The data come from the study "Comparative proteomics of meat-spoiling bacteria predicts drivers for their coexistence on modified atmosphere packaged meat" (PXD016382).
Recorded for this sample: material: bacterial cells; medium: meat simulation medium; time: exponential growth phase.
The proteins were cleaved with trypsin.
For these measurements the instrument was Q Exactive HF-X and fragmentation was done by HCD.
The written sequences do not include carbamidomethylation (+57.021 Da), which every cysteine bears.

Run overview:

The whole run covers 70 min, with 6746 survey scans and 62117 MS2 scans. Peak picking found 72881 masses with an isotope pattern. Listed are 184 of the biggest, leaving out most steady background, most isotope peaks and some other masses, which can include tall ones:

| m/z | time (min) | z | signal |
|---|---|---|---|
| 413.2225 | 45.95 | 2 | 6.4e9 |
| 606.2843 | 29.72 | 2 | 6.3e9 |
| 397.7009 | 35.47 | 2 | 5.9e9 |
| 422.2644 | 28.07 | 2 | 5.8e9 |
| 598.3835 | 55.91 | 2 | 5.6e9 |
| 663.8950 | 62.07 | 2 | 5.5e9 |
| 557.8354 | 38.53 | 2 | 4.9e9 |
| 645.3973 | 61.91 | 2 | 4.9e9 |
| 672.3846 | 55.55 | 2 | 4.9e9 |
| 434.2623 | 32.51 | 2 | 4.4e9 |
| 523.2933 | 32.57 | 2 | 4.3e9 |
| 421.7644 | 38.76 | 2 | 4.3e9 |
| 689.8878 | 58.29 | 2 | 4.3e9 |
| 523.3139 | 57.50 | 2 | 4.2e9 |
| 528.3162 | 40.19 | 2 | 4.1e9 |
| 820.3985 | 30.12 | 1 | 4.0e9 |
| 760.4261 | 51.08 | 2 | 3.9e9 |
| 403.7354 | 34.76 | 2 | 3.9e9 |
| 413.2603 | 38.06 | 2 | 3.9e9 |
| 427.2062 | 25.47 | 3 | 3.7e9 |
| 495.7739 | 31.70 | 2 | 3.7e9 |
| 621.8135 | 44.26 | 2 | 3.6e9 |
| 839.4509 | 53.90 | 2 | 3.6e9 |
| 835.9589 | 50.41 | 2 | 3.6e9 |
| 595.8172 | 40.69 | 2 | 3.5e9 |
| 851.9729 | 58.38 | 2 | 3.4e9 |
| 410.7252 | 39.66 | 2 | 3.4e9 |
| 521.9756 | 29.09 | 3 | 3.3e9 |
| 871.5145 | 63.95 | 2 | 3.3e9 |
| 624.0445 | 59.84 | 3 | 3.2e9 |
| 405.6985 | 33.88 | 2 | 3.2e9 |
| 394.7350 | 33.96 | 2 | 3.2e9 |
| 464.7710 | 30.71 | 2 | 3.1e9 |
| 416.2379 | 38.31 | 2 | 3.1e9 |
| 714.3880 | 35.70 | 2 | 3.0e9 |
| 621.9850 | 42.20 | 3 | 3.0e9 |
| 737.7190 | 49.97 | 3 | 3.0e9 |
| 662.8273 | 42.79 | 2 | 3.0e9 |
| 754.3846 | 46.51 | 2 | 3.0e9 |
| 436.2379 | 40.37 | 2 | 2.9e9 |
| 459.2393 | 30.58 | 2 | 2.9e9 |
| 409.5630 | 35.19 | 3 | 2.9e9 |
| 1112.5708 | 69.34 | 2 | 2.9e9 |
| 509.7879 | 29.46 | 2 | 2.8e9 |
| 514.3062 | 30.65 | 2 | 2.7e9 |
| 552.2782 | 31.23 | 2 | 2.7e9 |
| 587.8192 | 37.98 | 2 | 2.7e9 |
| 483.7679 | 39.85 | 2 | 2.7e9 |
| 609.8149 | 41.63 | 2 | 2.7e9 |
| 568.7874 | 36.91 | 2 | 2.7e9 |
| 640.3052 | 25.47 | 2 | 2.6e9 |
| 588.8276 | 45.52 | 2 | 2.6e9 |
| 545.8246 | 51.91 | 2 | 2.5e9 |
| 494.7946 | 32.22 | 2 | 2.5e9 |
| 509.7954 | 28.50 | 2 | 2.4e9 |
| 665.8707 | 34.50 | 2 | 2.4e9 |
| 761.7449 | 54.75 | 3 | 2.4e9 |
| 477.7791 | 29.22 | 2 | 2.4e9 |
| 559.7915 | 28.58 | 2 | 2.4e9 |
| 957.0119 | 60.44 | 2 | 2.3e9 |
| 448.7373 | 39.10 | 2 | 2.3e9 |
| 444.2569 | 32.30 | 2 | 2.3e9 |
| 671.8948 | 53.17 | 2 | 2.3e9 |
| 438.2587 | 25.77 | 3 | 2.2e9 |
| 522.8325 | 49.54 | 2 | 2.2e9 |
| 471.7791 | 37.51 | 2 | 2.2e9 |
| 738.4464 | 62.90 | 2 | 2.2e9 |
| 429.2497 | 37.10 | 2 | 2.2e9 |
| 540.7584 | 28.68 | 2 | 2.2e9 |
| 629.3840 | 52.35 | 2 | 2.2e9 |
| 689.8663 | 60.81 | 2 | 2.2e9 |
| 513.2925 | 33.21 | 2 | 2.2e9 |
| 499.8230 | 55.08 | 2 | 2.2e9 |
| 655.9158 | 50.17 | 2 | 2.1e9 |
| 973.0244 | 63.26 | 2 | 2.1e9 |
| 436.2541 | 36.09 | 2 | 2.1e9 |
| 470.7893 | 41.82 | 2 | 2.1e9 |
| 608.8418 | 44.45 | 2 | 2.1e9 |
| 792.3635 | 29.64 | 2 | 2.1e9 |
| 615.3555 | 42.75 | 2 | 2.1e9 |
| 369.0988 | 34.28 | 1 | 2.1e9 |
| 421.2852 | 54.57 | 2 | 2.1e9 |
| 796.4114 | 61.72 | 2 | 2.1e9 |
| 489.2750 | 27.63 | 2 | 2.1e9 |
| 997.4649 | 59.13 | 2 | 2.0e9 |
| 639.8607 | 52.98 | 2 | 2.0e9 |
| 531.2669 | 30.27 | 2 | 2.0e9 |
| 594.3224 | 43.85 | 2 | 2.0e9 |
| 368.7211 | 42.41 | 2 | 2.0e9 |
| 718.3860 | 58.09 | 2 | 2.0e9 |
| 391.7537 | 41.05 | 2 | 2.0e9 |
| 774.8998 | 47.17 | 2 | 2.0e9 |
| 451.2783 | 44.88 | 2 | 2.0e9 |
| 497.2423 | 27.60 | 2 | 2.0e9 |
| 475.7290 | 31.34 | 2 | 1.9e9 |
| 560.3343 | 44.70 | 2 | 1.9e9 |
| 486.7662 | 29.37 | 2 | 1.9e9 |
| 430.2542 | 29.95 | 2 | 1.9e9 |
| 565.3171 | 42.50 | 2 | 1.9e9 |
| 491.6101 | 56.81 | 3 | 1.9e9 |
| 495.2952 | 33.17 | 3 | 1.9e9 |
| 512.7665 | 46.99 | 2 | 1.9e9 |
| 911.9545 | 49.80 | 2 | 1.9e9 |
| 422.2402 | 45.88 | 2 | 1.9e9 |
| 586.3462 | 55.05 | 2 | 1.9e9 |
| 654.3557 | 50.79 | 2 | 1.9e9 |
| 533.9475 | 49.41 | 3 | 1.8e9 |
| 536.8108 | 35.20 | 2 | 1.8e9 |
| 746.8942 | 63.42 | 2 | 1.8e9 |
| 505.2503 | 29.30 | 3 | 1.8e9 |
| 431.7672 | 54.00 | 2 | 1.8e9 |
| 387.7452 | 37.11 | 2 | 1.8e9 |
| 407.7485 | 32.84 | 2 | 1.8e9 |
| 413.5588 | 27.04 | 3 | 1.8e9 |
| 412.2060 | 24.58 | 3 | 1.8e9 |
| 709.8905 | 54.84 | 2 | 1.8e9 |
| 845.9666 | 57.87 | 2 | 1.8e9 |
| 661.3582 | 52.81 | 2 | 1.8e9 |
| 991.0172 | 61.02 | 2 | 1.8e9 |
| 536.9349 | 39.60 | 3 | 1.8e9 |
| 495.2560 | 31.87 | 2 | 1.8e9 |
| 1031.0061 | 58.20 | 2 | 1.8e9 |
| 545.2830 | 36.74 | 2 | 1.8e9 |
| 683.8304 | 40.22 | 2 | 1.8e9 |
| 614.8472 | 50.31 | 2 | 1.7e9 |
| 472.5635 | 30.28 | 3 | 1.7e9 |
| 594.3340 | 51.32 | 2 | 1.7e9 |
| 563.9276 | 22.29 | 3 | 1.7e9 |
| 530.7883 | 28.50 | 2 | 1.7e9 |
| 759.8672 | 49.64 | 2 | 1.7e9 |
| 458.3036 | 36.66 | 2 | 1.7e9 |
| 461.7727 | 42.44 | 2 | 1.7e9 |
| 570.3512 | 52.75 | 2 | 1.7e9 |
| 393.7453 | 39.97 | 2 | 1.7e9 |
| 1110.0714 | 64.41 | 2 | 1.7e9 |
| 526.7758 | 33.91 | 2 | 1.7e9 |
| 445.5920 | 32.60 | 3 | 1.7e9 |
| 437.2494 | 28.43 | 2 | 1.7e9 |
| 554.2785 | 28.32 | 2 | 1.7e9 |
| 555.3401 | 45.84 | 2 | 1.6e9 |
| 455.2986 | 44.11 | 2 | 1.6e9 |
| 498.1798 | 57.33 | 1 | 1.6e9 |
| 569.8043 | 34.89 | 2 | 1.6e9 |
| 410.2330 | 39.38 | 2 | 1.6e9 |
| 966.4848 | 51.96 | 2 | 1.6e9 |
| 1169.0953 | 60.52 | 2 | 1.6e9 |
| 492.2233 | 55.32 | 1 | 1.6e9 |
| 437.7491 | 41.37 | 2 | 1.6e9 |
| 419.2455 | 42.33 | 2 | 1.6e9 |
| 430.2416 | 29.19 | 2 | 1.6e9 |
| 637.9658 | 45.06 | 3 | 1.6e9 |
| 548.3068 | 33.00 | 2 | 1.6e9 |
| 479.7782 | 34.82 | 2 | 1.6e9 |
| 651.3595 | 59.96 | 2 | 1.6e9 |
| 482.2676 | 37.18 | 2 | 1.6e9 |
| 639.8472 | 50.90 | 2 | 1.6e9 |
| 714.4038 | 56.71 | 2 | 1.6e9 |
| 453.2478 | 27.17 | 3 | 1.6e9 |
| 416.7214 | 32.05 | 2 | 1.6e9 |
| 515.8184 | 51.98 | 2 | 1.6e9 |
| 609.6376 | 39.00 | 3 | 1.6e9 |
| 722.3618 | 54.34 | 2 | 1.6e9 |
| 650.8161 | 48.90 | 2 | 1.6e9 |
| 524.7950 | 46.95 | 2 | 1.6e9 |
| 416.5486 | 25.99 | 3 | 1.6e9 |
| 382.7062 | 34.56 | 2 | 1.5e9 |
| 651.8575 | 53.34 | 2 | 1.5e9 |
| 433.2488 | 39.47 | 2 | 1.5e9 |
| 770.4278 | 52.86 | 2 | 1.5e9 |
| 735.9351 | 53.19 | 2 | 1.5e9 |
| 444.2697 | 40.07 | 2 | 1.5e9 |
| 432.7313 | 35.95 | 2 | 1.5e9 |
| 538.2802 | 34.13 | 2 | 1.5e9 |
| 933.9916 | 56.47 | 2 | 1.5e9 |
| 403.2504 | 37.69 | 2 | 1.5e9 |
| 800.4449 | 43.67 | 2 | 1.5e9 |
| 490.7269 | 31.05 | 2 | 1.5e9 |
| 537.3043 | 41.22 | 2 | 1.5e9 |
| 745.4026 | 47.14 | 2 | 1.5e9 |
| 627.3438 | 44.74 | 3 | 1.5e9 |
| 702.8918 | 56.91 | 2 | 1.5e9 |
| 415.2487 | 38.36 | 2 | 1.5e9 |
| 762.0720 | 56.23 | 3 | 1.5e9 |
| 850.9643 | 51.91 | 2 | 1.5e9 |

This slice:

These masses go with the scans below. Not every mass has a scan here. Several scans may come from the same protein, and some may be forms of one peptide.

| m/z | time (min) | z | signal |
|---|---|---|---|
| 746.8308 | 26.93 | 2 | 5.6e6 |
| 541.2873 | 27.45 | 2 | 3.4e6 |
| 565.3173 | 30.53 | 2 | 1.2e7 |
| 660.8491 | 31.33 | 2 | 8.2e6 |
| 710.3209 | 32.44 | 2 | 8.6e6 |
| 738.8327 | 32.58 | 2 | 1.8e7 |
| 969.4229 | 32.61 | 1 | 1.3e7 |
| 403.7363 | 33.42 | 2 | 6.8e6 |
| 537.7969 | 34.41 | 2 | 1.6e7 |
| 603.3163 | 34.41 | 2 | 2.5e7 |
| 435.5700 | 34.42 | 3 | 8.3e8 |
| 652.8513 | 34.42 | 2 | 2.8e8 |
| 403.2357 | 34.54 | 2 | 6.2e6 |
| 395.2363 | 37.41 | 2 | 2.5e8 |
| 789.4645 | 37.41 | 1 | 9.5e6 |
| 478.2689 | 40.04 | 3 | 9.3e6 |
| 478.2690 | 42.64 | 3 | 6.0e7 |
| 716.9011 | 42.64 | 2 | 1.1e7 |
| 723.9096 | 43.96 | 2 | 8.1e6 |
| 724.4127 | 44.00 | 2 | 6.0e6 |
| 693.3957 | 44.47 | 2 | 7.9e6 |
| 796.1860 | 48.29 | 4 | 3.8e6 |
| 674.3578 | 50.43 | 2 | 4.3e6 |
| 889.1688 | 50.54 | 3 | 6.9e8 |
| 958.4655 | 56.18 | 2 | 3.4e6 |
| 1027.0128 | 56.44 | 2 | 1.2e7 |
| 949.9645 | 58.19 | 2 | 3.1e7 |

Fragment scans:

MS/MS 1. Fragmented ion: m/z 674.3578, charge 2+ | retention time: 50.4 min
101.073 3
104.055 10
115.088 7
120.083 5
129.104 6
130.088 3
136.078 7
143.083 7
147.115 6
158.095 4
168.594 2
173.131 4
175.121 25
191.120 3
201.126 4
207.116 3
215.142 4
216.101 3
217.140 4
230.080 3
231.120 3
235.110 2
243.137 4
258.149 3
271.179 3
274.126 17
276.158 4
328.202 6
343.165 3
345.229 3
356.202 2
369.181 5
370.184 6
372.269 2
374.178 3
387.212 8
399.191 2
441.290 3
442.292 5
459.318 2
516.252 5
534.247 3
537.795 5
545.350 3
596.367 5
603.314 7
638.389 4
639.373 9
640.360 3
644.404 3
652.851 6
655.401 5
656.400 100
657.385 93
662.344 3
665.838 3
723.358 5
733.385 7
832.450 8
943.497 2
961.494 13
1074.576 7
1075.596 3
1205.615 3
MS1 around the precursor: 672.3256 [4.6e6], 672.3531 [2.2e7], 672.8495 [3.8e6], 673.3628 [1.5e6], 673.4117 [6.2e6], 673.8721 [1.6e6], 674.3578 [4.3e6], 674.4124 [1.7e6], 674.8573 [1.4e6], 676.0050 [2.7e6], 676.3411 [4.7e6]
ID: [Carbamyl]-VMIEVAKEEEK - 80%
From: Co-chaperonin GroES (groES, A0A2R7ZWK1), if the peptide is right
Fragment ions:
b2 274.126
y8 961.494
imm(M) 104.055
b3 387.212
y7 832.450
a1 115.088
b1 143.083
y10^2+ 603.314
y6 733.385
y9 1074.576
y1-H2O 129.104
y1 147.115
y9^2+ 537.795
b4 516.252
y2 276.158
y2-H2O 258.149
y4 534.247
y5 662.344
y1-NH3 130.088
y10 1205.615
internal-MIE 374.178
prec-NH3^2+ 665.838
b8 943.497

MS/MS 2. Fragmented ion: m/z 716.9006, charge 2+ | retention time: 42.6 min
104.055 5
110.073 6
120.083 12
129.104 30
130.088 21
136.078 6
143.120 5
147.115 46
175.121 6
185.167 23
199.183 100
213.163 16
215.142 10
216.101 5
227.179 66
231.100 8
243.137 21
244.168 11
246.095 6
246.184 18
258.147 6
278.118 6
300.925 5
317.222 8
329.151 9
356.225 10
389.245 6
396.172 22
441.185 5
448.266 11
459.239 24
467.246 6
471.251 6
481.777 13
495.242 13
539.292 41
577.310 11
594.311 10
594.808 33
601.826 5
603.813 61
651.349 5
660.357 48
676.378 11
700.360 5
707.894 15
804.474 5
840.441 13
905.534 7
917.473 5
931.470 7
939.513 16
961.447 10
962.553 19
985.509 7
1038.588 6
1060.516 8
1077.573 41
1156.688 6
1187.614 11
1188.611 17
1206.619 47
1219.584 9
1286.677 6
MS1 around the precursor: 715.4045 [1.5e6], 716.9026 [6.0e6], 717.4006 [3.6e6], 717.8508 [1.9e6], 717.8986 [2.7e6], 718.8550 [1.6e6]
ID: ILEN[Deamidated]GTKVEMAVK - 99%
From: Co-chaperonin GroES (groES, A0A2R7ZWK1)
Fragment ions:
a2 199.183
b2 227.179
y11^2+ 603.813
y12^2+ 660.357
y11 1206.619
y1 147.115
y10^2+ 539.292
y10 1077.573
y11-H2O^2+ 594.808
y1-H2O 129.104
internal-LE 243.137
y1-NH3 130.088
y9 962.553
y2 246.184
y11-H2O 1188.611
prec-H2O^2+ 707.894
y9^2+ 481.777
y6 676.378
y5 577.310
y4 448.266
b11 1187.614
b11^2+ 594.311
internal-LE-CO 215.142
b3 356.225
y3 317.222
b4 471.251
b12 1286.677
y12-H2O^2+ 651.349
y7 804.474
imm(M) 104.055

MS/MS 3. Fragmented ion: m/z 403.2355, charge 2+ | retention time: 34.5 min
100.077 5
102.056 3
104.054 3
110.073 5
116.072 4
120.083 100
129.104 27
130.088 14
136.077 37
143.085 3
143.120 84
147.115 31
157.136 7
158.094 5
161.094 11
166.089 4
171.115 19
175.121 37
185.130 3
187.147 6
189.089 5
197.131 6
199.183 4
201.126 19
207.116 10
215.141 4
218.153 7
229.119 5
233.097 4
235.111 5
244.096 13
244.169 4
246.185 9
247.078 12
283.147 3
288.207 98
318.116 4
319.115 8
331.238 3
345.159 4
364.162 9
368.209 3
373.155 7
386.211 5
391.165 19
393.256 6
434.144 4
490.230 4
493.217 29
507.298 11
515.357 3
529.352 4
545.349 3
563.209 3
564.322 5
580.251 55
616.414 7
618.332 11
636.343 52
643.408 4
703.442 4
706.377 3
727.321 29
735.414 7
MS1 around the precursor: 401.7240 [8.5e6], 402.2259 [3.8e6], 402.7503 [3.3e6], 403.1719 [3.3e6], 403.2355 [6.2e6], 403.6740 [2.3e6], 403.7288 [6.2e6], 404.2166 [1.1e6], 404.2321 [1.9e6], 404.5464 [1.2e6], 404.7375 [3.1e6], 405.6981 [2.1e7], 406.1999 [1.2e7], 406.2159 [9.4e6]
ID: VM[Oxidation]IEVAK - 90%
From: Co-chaperonin GroES (groES, A0A2R7ZWK1)
Fragment ions:
y1 147.115
y2-NH3 201.126
y1-NH3 130.088
y2 218.153
imm(M) 104.054
y6 706.377
imm(E) 102.056

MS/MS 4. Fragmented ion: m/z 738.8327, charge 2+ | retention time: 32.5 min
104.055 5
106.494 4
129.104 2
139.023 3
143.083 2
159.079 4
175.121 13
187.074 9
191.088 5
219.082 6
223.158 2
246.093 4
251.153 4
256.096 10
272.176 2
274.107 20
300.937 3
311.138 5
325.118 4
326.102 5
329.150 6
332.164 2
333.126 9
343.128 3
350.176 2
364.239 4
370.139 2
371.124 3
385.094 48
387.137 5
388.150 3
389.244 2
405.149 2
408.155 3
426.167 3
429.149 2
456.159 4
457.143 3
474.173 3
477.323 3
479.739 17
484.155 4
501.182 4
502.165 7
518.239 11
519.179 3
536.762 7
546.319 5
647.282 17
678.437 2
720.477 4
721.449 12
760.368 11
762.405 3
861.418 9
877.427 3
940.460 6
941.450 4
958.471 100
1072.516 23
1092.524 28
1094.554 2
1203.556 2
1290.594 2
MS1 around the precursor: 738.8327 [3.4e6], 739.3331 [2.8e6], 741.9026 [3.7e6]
ID: GESMNPTLENNDR - 99%
From: Signal peptidase I (lepB, A0A2R8A1E7)
Fragment ions:
y8 958.471
y9 1072.516
b3 274.107
y8^2+ 479.739
y5 647.282
y1 175.121
y6 760.368
y4 518.239
b3-H2O 256.096
b2 187.074
y7 861.418
internal-SMN 333.126
y9^2+ 536.762
b5-NH3 502.165
y8-H2O 940.460
internal-SM 219.082
imm(M) 104.055
internal-SM-CO 191.088
b4-H2O 387.137
b5-H2O 501.182
internal-MN 246.093
a2 159.079
y8-NH3 941.450
b4 405.149
y11 1290.594
y10 1203.556

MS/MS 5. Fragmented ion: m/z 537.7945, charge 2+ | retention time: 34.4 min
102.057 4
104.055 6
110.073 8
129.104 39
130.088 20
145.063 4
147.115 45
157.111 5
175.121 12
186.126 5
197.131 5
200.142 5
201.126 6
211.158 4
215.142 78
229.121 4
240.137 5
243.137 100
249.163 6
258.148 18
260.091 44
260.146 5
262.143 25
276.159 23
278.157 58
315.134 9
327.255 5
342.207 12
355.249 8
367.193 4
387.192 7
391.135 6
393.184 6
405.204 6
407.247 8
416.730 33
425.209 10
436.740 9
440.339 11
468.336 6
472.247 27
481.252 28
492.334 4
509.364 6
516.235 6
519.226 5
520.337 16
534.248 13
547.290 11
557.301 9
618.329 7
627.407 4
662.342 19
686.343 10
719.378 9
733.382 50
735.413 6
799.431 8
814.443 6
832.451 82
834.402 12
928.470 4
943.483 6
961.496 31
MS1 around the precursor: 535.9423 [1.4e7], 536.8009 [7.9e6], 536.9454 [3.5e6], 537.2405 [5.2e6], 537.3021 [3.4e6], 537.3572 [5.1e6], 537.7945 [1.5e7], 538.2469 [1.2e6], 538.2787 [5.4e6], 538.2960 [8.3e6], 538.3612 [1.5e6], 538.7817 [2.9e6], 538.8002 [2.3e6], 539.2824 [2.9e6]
ID: IEVAKEEEK - 99%
From: Co-chaperonin GroES (groES, A0A2R7ZWK1)
Fragment ions:
b2 243.137
y7 832.451
a2 215.142
y6 733.382
y1 147.115
y1-H2O 129.104
y7^2+ 416.730
y8 961.496
y8^2+ 481.252
y8-H2O^2+ 472.247
y2 276.159
y1-NH3 130.088
y5 662.342
y2-H2O 258.148
y4 534.248
b3 342.207
b7 799.431
y3-H2O 387.192
y3 405.204
y8-H2O 943.483
y7-H2O 814.443
internal-EV-CO 201.126
y4-H2O 516.235
internal-AK 200.142
b8 928.470
internal-EV 229.121
imm(E) 102.057
y6^2+ 367.193

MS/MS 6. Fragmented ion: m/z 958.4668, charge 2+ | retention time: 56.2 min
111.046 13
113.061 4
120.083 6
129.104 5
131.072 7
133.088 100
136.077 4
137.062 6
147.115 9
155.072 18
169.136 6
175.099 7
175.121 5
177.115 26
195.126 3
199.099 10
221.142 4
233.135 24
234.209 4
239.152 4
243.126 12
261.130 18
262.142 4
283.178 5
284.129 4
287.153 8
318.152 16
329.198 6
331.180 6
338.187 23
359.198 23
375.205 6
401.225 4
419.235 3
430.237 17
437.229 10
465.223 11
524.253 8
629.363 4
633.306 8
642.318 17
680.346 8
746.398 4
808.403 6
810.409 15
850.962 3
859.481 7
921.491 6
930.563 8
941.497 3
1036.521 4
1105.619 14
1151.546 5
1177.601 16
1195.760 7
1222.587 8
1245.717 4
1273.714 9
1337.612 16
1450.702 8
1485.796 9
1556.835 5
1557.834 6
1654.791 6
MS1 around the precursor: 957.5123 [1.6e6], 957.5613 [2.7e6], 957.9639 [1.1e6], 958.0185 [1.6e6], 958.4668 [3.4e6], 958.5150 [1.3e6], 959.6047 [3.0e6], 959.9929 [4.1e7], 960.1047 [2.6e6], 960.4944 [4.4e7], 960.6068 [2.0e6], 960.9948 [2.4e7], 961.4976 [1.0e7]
ID: M[Oxidation]IGFIDADDIQGVADYR isolated at M+1 - 99%
From: Signal peptidase I (lepB, A0A2R8A1E7)
Fragment ions:
a2 233.135
y2 338.187
b2 261.130
b3 318.152
y12 1337.612
b4 465.223
a4 437.229
y13 1450.702
y11 1222.587
y4 524.253
y6 680.346
y7 808.403
y15 1654.791
imm(F) 120.083
y8 921.491
y10 1151.546
y1 175.121
y9 1036.521
b4-CH4SO 401.225
imm(Y) 136.077

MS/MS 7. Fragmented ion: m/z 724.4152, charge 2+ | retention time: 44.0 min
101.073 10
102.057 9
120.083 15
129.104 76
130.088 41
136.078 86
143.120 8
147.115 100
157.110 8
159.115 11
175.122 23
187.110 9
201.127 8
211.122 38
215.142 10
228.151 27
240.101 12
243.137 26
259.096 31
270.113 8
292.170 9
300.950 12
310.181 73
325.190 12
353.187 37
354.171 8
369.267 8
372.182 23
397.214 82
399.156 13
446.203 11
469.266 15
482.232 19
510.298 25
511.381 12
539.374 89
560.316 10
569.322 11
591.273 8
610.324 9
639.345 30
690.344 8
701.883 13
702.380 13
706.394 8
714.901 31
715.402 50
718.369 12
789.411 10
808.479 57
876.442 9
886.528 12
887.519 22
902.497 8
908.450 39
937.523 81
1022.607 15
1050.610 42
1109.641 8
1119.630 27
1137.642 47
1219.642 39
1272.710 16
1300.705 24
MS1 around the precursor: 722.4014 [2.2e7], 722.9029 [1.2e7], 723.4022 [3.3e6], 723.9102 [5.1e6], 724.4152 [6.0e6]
ID: RVIGLPGDEISYK isolated at M+1 - 99%
From: Signal peptidase I (lepB, A0A2R8A1E7)
Fragment ions:
y1 147.115
b5 539.374
imm(Y) 136.078
y3 397.214
b9 937.523
y1-H2O 129.104
y2 310.181
b8 808.479
prec-NH3^2+ 715.402
b11 1137.642
b10 1050.610
y1-NH3 130.088
y8 908.450
prec-H2O^2+ 714.901
y5 639.345
b11-H2O 1119.630
internal-EI 243.137
y4 510.298
b12 1300.705
y12-H2O 1272.710
a10 1022.607
b9^2+ 469.266
internal-PGDE 399.156
internal-GLPG 325.190
a5 511.381
b11^2+ 569.322
internal-EI-CO 215.142
b11-H2O^2+ 560.316
y2-H2O 292.170
imm(E) 102.057
b3 369.267
internal-IS 201.127
internal-PGD 270.113
a11 1109.641

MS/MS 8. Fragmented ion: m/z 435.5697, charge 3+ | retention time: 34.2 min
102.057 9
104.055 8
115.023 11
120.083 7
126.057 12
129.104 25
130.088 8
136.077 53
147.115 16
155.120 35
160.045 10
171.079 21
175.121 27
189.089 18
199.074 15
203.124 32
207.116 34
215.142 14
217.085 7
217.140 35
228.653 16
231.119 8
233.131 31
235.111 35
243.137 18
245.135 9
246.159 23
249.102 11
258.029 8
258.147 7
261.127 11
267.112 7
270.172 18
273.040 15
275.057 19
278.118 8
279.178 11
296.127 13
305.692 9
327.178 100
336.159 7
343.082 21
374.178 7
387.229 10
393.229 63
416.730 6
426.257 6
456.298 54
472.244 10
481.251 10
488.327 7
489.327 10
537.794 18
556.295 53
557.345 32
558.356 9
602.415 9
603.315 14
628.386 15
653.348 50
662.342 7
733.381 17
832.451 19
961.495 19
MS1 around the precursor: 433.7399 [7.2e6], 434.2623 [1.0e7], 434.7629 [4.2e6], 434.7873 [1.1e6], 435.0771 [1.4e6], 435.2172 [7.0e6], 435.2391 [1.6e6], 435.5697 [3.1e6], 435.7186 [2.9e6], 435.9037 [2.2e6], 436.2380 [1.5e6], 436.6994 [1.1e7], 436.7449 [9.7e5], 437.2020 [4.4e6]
Compared with scan 5, this peptide measures about 230.11 Da heavier. The two peak together, so the shorter may have broken off the longer in the ion source. Shared peaks include that scan's y1, y5, y6, y7, y7^2+, y8 and y8^2+.
ID: VMIEVAKEEEK - 99%
From: Co-chaperonin GroES (groES, A0A2R7ZWK1)
Fragment ions:
a2 203.124
y1-H2O 129.104
y8 961.495
y7 832.451
y9^2+ 537.794
y6 733.381
y1 147.115
y10^2+ 603.315
y8-H2O^2+ 472.244
y8^2+ 481.251
imm(E) 102.057
imm(M) 104.055
y1-NH3 130.088
b2 231.119
y5 662.342
y2-H2O 258.147
y7^2+ 416.730

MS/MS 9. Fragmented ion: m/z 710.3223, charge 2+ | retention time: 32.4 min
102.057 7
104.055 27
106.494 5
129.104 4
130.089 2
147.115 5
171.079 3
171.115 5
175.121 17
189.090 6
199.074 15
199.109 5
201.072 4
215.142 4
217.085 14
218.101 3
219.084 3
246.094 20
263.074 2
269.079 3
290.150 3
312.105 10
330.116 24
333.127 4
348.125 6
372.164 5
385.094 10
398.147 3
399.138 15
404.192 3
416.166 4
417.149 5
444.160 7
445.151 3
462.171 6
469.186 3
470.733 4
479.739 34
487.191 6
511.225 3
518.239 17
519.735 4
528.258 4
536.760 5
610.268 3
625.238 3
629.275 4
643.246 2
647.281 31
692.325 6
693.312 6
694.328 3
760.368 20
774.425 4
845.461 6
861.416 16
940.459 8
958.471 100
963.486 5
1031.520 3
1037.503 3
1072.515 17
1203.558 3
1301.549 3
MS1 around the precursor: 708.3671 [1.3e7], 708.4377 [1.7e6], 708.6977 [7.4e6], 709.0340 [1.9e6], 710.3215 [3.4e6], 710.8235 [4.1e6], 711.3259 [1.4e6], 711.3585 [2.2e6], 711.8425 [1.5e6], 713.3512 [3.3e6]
Against scan 4, this peptide measures about 57.02 Da lighter. The peaks in common include that scan's y5, y6, y7, y8, y8^2+, y9, y9^2+ and y10. Shifted by that mass: scan 4's b3 to 217.085 (b2 here), b4 to 348.125 (b3 here).
ID: ESMNPTLENNDR - 99%
From: Signal peptidase I (lepB, A0A2R8A1E7)
Fragment ions:
y8 958.471
y8^2+ 479.739
y5 647.281
imm(M) 104.055
b3-H2O 330.116
internal-MN 246.094
y6 760.368
y4 518.239
y1 175.121
y9 1072.515
y7 861.416
b2-H2O 199.074
b2 217.085
y8-H2O 940.459
a1 102.057
b4-H2O 444.160
a2 189.090
b3 348.125
b4 462.171
y9^2+ 536.760
internal-PT-CO 171.115
internal-PT 199.109
y8-H2O^2+ 470.733
internal-TL 215.142
internal-SM-H2O 201.072
internal-SMN 333.127
y5-H2O 629.275
y3 404.192
y10 1203.558
y2 290.150
internal-SM 219.084
b6-NH3 643.246

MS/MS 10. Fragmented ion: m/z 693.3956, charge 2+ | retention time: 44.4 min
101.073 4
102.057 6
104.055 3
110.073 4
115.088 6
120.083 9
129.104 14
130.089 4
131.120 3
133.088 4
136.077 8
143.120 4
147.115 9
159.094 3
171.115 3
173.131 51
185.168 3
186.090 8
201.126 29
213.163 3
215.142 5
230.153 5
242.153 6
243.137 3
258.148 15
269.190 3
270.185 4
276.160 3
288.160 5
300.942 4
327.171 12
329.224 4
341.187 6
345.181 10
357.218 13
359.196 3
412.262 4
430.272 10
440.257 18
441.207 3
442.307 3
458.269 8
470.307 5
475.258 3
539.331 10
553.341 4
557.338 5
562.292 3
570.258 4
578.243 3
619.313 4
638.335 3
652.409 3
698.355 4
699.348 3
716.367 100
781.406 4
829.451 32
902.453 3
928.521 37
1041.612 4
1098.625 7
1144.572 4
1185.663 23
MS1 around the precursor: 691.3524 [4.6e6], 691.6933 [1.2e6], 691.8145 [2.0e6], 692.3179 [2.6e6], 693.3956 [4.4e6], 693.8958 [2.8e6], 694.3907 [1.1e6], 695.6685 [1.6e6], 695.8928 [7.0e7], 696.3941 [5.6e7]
ID: TVSGIVLPGSAQEK - 99%
From: Co-chaperonin GroES (groES, A0A2R7ZWK1)
Fragment ions:
y7 716.367
a2 173.131
y9 928.521
y8 829.451
b2 201.126
y12 1185.663
b5-H2O 440.257
y2-H2O 258.148
y1-H2O 129.104
internal-VSGI 357.218
b4-H2O 327.171
b6-H2O 539.331
b4 345.181
a5 430.272
y1 147.115
b5 458.269
y11 1098.625
imm(E) 102.057
b6 557.338
b3 288.160
y6 619.313
internal-GI-CO 143.120
internal-PGSAQE 570.258
imm(Q) 101.073
y1-NH3 130.089
y7-H2O 698.355
y10 1041.612
internal-GIV 270.185
y4 475.258
y2 276.160
internal-IV 213.163
b7-H2O 652.409
internal-GI 171.115
y5 562.292
internal-IV-CO 185.168
y7-NH3 699.348

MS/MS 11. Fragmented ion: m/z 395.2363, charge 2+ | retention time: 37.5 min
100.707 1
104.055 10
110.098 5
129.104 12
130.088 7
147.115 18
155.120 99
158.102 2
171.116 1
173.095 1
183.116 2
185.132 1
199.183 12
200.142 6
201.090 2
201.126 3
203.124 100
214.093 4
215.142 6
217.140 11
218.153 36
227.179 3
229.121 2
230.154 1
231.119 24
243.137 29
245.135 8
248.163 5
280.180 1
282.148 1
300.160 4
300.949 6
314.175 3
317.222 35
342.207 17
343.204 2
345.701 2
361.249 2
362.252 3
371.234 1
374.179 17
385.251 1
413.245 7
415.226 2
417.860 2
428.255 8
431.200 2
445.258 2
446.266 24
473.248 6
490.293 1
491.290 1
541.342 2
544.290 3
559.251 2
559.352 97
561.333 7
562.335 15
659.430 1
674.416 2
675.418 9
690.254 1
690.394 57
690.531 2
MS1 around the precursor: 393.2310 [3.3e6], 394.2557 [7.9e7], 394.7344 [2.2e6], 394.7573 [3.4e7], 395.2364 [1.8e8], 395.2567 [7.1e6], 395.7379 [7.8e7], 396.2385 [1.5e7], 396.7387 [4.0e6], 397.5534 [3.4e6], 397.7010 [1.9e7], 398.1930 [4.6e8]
Against scan 3, this peptide measures about 16.00 Da lighter. Shared peaks include scan 3's y1 and y2. Moved by the same mass: that scan's y6 to 690.394.
ID: VMIEVAK - 99%
From: Co-chaperonin GroES (groES, A0A2R7ZWK1)
Fragment ions:
a2 203.124
y5 559.352
y6 690.394
y2 218.153
y3 317.222
internal-IE 243.137
y4 446.266
b2 231.119
y1 147.115
internal-MIE 374.179
internal-IEV 342.207
y1-H2O 129.104
internal-MI-CO 217.140
imm(M) 104.055
internal-MI 245.135
y4-H2O 428.255
y1-NH3 130.088
internal-IEVA 413.245
internal-IE-CO 215.142
b4 473.248
y2-H2O 200.142
internal-EVA 300.160
y2-NH3 201.126
internal-EV 229.121
y6^2+ 345.701
y5-H2O 541.342
internal-VA 171.116
internal-EVA-H2O 282.148
y5^2+ 280.180
Further peaks fit a co-eluting peptide: ILAEITK, 2+, precursor 394.26. Ions: b2 227.179, y2 248.163, y3 361.249, y4 490.293, y5 561.333, y6 674.416

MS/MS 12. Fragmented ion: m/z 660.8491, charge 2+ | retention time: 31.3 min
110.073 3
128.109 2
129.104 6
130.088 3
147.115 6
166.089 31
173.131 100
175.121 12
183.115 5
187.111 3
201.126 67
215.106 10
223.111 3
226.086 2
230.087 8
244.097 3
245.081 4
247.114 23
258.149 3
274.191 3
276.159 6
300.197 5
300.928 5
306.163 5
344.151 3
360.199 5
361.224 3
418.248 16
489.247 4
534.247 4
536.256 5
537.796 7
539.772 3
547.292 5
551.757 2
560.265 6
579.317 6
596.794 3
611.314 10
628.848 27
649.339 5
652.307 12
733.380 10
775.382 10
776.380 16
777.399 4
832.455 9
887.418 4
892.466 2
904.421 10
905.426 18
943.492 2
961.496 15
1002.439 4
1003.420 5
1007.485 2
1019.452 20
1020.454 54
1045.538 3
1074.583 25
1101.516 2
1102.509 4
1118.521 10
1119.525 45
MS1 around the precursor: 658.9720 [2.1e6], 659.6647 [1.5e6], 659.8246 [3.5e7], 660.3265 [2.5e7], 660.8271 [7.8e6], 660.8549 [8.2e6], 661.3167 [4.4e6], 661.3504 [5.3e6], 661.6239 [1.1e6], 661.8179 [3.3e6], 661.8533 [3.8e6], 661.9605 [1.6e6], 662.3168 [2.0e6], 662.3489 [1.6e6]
Relative to scan 8, this peptide measures about 16.00 Da heavier. Shared peaks include scan 8's y1, y6, y7, y8 and y9^2+. Moved by the same mass, divided by the ion's charge: that scan's b2 to 247.114, y10^2+ to 611.314.
ID: VM[Oxidation]IEVAKEEEK - 99%
From: Co-chaperonin GroES (groES, A0A2R7ZWK1)
Fragment ions:
prec-CH4SO^2+ 628.848
y9 1074.583
b2 247.114
y8 961.496
y6 733.380
y10^2+ 611.314
y7 832.455
y9^2+ 537.796
y1-H2O 129.104
y10-CH4SO^2+ 579.317
y1 147.115
y2 276.159
b3 360.199
b2-CH4SO 183.115
b4 489.247
y4 534.247
b9 1045.538
y2-H2O 258.149
y1-NH3 130.088
y8-H2O 943.492
Further peaks fit a co-eluting peptide: SIVDENNEGSVR, 2+, precursor 659.82. Ions: y1 175.121, b2 201.126, y2 274.191, b3 300.197, y3 361.224, y4 418.248, y5 547.292, y7 775.382, y8 904.421, y9 1019.452, y10 1118.521

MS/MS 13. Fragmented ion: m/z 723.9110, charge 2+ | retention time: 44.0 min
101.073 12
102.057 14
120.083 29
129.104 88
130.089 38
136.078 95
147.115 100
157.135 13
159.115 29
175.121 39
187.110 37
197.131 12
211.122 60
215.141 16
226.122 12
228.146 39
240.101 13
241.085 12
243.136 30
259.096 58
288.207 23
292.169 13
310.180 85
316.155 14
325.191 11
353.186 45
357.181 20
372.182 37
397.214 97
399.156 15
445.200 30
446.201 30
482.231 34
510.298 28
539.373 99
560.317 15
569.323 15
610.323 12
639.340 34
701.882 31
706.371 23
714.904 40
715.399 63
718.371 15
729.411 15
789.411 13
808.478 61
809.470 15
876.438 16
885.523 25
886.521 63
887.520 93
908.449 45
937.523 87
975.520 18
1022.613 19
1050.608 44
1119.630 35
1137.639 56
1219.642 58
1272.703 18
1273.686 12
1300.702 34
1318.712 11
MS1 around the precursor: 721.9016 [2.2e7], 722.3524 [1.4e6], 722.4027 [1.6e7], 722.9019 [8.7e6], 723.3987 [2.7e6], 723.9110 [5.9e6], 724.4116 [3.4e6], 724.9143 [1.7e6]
ID: RVIGLPGDEISYK - 99%
From: Signal peptidase I (lepB, A0A2R8A1E7)
Fragment ions:
y1 147.115
b5 539.373
y3 397.214
imm(Y) 136.078
y1-H2O 129.104
b9 937.523
y2 310.180
prec-NH3^2+ 715.399
b8 808.478
b11 1137.639
y8 908.449
b10 1050.608
prec-H2O^2+ 714.904
y1-NH3 130.089
b11-H2O 1119.630
y5 639.340
b12 1300.702
internal-EI 243.136
internal-DEIS 445.200
y4 510.298
a10 1022.613
y12-H2O 1272.703
internal-EI-CO 215.141
b11-H2O^2+ 560.317
b11^2+ 569.323
internal-PGDE 399.156
imm(E) 102.057
y2-H2O 292.169
y12-NH3 1273.686
internal-GLPG 325.191

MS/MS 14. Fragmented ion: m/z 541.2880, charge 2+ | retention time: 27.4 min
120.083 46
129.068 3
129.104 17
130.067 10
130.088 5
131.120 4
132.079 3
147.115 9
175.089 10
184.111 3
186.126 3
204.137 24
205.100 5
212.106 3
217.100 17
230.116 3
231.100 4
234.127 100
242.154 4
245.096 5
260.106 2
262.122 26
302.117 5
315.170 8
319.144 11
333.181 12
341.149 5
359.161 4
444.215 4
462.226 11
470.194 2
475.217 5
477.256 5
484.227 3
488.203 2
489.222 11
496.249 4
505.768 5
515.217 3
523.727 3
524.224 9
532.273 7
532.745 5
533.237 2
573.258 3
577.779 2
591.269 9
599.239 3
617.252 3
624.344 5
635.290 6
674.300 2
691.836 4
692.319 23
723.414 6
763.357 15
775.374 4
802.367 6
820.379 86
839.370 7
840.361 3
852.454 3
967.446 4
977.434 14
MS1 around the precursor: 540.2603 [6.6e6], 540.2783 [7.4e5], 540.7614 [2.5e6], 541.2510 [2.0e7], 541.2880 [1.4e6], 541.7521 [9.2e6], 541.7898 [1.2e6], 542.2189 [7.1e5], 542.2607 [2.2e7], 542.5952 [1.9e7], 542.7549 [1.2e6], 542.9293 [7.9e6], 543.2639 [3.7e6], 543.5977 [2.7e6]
ID: AGTEVKYEGK - 99%
From: Co-chaperonin GroES (groES, A0A2R7ZWK1)
Fragment ions:
y2 204.137
y1-H2O 129.104
y3 333.181
y1 147.115
y3-H2O 315.170
y6 723.414
y9^2+ 505.768
y8^2+ 477.256
b4-H2O 341.149
y1-NH3 130.088
y5 624.344
y4 496.249
b4 359.161
y2-H2O 186.126
y7 852.454
b3 230.116
b3-H2O 212.106
b2 129.068

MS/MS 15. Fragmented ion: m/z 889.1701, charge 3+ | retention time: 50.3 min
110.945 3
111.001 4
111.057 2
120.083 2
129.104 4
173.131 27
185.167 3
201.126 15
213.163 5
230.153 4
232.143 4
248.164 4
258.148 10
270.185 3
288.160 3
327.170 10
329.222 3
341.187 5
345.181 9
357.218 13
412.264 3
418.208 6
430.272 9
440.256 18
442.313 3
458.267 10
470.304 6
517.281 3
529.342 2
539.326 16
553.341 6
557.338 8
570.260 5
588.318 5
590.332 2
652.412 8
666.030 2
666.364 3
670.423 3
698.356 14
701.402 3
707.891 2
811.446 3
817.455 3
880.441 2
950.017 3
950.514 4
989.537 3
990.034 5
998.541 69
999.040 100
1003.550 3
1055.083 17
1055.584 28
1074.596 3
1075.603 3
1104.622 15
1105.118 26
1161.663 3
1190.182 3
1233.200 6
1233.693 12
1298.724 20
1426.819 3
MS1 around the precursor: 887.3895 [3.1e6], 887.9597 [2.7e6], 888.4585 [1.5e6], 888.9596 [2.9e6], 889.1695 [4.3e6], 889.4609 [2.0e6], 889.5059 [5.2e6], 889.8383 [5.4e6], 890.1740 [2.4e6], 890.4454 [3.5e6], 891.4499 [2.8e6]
Relative to scan 10, the neutral mass is about 1279.71 Da heavier. Recurring here: that scan's b2, b3, b4, b5 and b6. Moved by the same mass: that scan's y1 to 1426.819 (y14 here).
ID: TVSGIVLPGSAQEKPQTGTIIAVGEGR - 99%
From: Co-chaperonin GroES (groES, A0A2R7ZWK1)
Fragment ions:
y20^2+ isotope 999.040
y20^2+ 998.541
y21^2+ isotope 1055.584
a2 173.131
y22^2+ isotope 1105.118
y13 1298.724
b5-H2O 440.256
y21^2+ 1055.083
b6-H2O 539.326
b2 201.126
y22^2+ 1104.622
internal-VSGI 357.218
y25^2+ isotope 1233.693
internal-EK 258.148
b5 458.267
b4-H2O 327.170
b4 345.181
a5 430.272
b7-H2O 652.412
b6 557.338
y4 418.208
y25^2+ 1233.200
internal-IV 213.163
y20-NH3^2+ 990.034
internal-PGSAQE 570.260
y6 588.318
y2 232.143
internal-EK-CO 230.153
y19^2+ isotope 950.514
b7 670.423
internal-GIV 270.185
y7 701.402
b3 288.160
internal-IV-CO 185.167
y19^2+ 950.017
y20-H2O^2+ 989.537
y5 517.281
y14 1426.819
a6 529.342

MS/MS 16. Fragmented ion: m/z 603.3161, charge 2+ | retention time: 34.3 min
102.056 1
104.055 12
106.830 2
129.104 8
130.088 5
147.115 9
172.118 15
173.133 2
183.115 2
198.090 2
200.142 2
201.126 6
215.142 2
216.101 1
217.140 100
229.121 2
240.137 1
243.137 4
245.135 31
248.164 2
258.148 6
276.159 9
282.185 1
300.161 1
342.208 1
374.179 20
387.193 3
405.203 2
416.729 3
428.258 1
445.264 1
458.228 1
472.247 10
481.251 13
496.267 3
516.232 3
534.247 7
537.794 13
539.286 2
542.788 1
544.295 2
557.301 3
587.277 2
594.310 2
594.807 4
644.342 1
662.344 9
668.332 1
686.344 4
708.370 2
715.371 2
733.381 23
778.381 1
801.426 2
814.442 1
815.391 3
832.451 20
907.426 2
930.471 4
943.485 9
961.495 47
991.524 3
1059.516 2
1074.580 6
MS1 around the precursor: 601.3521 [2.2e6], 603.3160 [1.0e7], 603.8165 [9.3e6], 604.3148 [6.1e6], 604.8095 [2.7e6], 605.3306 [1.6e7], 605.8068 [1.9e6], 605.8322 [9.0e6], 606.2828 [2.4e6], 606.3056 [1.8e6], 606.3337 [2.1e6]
Relative to scan 8, the neutral mass is about 99.07 Da lighter. The two peak together, so the shorter may have broken off the longer in the ion source. Recurring here: that scan's y1, y5, y6, y7, y7^2+, y8, y8^2+ and y9^2+.
ID: MIEVAKEEEK - 99%
From: Co-chaperonin GroES (groES, A0A2R7ZWK1)
Fragment ions:
a2 217.140
y8 961.495
b2 245.135
y6 733.381
b3 374.179
y7 832.451
y8^2+ 481.251
y9^2+ 537.794
imm(M) 104.055
y8-H2O^2+ 472.247
y5 662.344
y8-H2O 943.485
y1 147.115
y2 276.159
y1-H2O 129.104
y4 534.247
y9 1074.580
y2-H2O 258.148
internal-EV-CO 201.126
y1-NH3 130.088
internal-IE 243.137
b8 930.471
prec-NH3^2+ 594.807
y4-H2O 516.232
y3-H2O 387.193
y7^2+ 416.729
y6-H2O 715.371
internal-EV 229.121
prec-H2O^2+ 594.310
y3 405.203
internal-AK 200.142
internal-IE-CO 215.142
b9 1059.516
b7 801.426
internal-EVAK 428.258
y7-H2O 814.442
imm(E) 102.056
internal-IEV 342.208
internal-AKEE 458.228
internal-EVA 300.161

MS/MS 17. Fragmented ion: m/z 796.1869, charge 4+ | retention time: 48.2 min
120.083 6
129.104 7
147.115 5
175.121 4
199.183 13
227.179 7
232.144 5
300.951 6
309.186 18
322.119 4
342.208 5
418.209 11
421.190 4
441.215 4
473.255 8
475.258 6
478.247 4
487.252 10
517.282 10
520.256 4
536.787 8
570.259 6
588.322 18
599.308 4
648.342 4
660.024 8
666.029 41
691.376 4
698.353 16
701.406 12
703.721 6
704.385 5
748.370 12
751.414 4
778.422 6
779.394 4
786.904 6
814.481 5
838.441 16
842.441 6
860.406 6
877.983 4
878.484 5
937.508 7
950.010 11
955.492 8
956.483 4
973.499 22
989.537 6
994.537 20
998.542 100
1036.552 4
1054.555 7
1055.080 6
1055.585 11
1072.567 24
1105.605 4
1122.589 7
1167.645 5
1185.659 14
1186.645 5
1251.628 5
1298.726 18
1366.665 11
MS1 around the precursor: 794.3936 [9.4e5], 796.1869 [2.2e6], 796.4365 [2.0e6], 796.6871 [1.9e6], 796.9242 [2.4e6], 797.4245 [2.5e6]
ID: EEEKTVSGIVLPGSAQEKPQTGTIIAVGEGR isolated at M+1 - 99%
From: Co-chaperonin GroES (groES, A0A2R7ZWK1)
Fragment ions:
y20^2+ 998.542
y20^3+ 666.029
b10 1072.567
b9 973.499
y6 588.322
y13 1298.726
b6-H2O 698.353
b11 1185.659
internal-II-CO 199.183
y7 701.406
y4 418.209
y11-H2O 1055.585
y19^2+ 950.010
b9^2+ 487.252
y5 517.282
b10^2+ 536.787
b9-H2O 955.492
internal-II 227.179
b20^2+ 1054.555
y20-H2O^2+ 989.537
y21^2+ 1055.080
b8 860.406
y15^2+ 778.422
y21^3+ 703.721
internal-PGSAQE 570.259
y2 232.144
b11-H2O 1167.645
y17^2+ isotope 878.484
y8 814.481
b9-H2O^2+ 478.247
b9-NH3 956.483
y1 175.121
internal-PGSAQ 441.215
y17^2+ 877.983

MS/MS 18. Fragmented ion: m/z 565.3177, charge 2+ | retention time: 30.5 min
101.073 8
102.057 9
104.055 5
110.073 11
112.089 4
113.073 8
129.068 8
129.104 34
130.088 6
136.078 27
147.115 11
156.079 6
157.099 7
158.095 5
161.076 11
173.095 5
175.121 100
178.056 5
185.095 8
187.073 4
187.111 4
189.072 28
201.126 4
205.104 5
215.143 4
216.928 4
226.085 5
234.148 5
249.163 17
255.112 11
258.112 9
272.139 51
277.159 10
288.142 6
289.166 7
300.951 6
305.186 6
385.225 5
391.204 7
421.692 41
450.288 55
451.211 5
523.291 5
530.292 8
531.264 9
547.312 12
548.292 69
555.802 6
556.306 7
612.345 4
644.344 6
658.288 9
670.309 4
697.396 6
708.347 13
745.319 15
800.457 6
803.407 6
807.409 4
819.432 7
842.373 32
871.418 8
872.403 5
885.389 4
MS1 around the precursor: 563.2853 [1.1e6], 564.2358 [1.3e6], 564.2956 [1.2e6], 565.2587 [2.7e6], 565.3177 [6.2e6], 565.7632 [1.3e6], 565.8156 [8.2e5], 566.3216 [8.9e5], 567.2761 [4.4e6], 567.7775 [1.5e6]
ID: unidentified

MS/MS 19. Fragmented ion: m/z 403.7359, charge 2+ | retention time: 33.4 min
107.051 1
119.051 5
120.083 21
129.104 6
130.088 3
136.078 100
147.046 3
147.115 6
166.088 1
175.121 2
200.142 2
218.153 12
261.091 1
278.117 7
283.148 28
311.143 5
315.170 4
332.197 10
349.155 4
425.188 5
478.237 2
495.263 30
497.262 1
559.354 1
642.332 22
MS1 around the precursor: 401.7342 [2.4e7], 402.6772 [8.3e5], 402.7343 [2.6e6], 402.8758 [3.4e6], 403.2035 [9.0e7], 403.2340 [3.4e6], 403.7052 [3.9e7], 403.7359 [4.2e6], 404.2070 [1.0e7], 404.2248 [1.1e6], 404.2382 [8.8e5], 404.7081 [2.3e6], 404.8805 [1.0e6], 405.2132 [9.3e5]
ID: VM[Oxidation]IEVAK isolated at M+1 - 70%
From: Co-chaperonin GroES (groES, A0A2R7ZWK1), if the peptide is right
Fragment ions:
y2 218.153
a3 332.197
y1 147.115
y1-NH3 130.088
y5 559.354

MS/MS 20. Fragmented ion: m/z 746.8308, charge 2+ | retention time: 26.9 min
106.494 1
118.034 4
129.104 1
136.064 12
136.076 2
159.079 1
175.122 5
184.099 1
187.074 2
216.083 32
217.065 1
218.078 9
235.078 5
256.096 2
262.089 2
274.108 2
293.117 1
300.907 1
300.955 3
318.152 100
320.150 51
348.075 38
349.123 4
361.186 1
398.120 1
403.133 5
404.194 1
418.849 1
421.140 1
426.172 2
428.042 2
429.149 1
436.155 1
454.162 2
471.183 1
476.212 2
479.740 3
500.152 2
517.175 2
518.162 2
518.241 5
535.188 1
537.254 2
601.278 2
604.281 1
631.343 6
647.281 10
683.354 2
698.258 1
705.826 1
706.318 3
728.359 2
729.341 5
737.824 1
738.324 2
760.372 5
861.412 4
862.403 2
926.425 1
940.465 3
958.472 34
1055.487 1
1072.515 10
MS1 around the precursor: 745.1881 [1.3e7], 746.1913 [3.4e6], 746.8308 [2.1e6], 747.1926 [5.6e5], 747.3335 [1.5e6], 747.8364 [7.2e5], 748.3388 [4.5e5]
Relative to scan 4, this peptide measures about 16.00 Da heavier. The peaks in common include scan 4's y1, y4, y5, y6, y7, y8, y8^2+ and y9. Shifted by that mass: that scan's b4 to 421.140.
ID: GESM[Oxidation]NPTLENNDR - 99%
From: Signal peptidase I (lepB, A0A2R8A1E7)
Fragment ions:
y8 958.472
y9 1072.515
y5 647.281
y4 518.241
y1 175.122
y6 760.372
b4-H2O 403.133
y7 861.412
internal-SM[Oxidation]N 349.123
y8^2+ 479.740
y8-H2O 940.465
b5-NH3 518.162
b2 187.074
prec-NH3^2+ 738.324
y10-H2O^2+ 601.278
b3 274.108
b5-H2O 517.175
b3-H2O 256.096
b5 535.188
y3 404.194
prec-H2O^2+ 737.824
y9-NH3 1055.487
b4 421.140
a2 159.079

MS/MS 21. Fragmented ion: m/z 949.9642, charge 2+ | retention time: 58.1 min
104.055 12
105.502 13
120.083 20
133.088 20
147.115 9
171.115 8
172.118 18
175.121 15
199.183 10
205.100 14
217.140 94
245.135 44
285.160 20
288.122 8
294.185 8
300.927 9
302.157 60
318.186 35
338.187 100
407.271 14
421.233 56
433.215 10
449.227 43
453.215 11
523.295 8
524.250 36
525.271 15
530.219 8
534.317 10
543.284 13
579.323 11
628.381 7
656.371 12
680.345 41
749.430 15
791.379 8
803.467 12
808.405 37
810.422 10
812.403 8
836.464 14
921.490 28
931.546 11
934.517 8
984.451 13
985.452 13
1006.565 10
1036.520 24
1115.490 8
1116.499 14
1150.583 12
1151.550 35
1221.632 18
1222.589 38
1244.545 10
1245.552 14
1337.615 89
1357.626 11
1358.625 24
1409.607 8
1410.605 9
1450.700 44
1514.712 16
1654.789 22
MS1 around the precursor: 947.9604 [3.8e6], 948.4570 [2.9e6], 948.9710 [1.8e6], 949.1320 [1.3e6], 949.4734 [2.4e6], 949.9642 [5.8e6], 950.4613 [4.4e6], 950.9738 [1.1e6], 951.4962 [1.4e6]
ID: MIGFIDADDIQGVADYR - 99%
From: Signal peptidase I (lepB, A0A2R8A1E7)
Fragment ions:
y2 338.187
a2 217.140
y12 1337.615
b3 302.157
a4 421.233
b2 245.135
y13 1450.700
b4 449.227
y6 680.345
y11 1222.589
y7 808.405
y4 524.250
y10 1151.550
internal-IGF 318.186
y8 921.490
y9 1036.520
y15 1654.789
internal-QGV 285.160
imm(F) 120.083
y1 175.121
internal-GF 205.100
imm(M) 104.055
y3 453.215
internal-GFID 433.215
internal-IG 171.115
y7-NH3 791.379

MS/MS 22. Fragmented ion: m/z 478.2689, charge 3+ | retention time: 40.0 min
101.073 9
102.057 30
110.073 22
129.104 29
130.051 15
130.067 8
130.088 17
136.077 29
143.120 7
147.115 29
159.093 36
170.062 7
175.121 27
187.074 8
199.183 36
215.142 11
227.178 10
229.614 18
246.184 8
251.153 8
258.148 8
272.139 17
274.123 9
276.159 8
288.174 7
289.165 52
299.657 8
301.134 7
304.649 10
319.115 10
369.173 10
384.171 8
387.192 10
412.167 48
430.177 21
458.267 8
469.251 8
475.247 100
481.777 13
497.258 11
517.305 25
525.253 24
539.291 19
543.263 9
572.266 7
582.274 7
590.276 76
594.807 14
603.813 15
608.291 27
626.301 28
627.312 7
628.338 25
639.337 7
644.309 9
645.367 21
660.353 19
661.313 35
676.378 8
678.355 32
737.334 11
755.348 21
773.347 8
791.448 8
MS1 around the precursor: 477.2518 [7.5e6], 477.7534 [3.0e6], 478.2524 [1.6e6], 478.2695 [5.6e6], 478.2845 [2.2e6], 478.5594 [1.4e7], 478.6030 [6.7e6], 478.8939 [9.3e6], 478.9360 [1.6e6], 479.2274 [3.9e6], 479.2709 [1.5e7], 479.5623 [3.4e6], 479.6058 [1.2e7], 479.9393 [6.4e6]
The same neutral mass as scan 2, in a different charge state, but 3 min earlier. The peaks in common include scan 2's b2, y1, y2, y6, y9^2+, y10^2+, y11^2+ and y12^2+.
ID: ILEN[Deamidated]GTKVEMAVK - 99%
From: Co-chaperonin GroES (groES, A0A2R7ZWK1)
Fragment ions:
a2 199.183
imm(E) 102.057
y1 147.115
y1-H2O 129.104
y12^2+ 660.353
y10^2+ 539.291
y1-NH3 130.088
y11^2+ 603.813
y11-H2O^2+ 594.807
y9^2+ 481.777
b2 227.178
y6 676.378
y2 246.184

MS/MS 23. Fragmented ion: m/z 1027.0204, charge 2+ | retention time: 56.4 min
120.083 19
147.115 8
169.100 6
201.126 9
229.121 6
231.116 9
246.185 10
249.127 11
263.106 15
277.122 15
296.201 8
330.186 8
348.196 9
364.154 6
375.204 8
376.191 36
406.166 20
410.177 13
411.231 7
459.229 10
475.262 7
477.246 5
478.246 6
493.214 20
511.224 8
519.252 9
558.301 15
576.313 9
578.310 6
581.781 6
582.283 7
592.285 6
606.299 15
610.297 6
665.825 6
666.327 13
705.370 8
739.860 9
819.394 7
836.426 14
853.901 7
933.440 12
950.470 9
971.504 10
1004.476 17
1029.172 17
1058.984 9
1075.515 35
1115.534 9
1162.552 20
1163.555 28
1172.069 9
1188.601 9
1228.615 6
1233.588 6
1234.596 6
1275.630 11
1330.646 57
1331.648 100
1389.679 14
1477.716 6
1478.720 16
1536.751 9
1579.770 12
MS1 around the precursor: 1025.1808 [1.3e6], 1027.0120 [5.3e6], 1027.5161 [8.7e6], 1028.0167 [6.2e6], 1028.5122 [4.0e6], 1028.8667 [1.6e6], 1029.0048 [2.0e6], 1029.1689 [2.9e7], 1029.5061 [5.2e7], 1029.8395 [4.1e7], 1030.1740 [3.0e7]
ID: FDIVTFPAPDNPSENYVK - 90%
From: Signal peptidase I (lepB, A0A2R8A1E7)
Fragment ions:
y12 1330.646
b3 376.191
y10 isotope 1163.555
y10 1162.552
imm(F) 120.083
b2 263.106
b5-H2O 558.301
y7 836.426
y8-NH3 933.440
y2 246.185
b5 576.313
y8 950.470
a3 348.196
b6-H2O 705.370
y1 147.115
internal-PDNPS 511.224
b4 475.262
y7-NH3 819.394
y10^2+ isotope 582.283
y12^2+ 665.825
y11 isotope 1234.596
y11 1233.588
y10^2+ 581.781
y13 1477.716
internal-PAPDNP 592.285
Further peaks fit a co-eluting peptide: FEELFNSIAANSDEIAER, 2+, precursor 1028.00. Ions: b2 277.122, y3 375.204, b3 406.166, b4 519.252, b5 666.327, y9 1004.476, y10 1075.515, y11 1188.601, y12 1275.630, y13 1389.679, y14 1536.751

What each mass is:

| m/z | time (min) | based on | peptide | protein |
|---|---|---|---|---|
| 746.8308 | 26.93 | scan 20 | GESM[Oxidation]NPTLENNDR | lepB |
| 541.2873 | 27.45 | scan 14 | AGTEVKYEGK | groES |
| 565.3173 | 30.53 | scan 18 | unassigned | - |
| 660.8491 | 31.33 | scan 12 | VM[Oxidation]IEVAKEEEK | groES |
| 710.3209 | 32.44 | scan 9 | ESMNPTLENNDR | lepB |
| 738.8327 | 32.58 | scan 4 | GESMNPTLENNDR | lepB |
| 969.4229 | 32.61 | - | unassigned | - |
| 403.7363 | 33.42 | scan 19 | VM[Oxidation]IEVAK isolated at M+1 (uncertain) | groES, if the peptide is right |
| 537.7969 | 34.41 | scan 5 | IEVAKEEEK | groES |
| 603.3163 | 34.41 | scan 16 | MIEVAKEEEK | groES |
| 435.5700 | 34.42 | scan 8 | VMIEVAKEEEK | groES |
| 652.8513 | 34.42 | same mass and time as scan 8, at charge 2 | VMIEVAKEEEK | groES |
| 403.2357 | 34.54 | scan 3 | VM[Oxidation]IEVAK | groES |
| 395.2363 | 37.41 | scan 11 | VMIEVAK | groES |
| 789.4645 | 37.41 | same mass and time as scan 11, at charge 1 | VMIEVAK | groES |
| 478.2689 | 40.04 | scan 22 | ILEN[Deamidated]GTKVEMAVK | groES |
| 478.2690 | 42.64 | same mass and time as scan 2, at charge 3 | ILEN[Deamidated]GTKVEMAVK | groES |
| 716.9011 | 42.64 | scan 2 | ILEN[Deamidated]GTKVEMAVK | groES |
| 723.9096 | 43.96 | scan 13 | RVIGLPGDEISYK | lepB |
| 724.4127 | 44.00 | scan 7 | RVIGLPGDEISYK isolated at M+1 | lepB |
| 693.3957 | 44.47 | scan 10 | TVSGIVLPGSAQEK | groES |
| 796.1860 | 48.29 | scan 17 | EEEKTVSGIVLPGSAQEKPQTGTIIAVGEGR isolated at M+1 | groES |
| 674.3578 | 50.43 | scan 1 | [Carbamyl]-VMIEVAKEEEK (uncertain) | groES, if the peptide is right |
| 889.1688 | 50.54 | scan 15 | TVSGIVLPGSAQEKPQTGTIIAVGEGR | groES |
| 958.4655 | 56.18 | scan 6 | M[Oxidation]IGFIDADDIQGVADYR isolated at M+1 | lepB |
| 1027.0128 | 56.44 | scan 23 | FDIVTFPAPDNPSENYVK | lepB |
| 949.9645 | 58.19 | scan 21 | MIGFIDADDIQGVADYR | lepB |

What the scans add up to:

- Scans 2, 3, 5, 8, 10, 11, 12, 14, 15, 16, 17 and 22: 9 peptides of Co-chaperonin GroES (groES, A0A2R7ZWK1). These scans cover residues 9-59 and 70-79 of its 94 residues. Scans 1 and 19 may belong here too.
- Scans 4, 6, 7, 9, 13, 20, 21 and 23: 5 peptides of Signal peptidase I (lepB, A0A2R8A1E7). These scans cover residues 51-63, 75-105 and 169-185 of its 199 residues.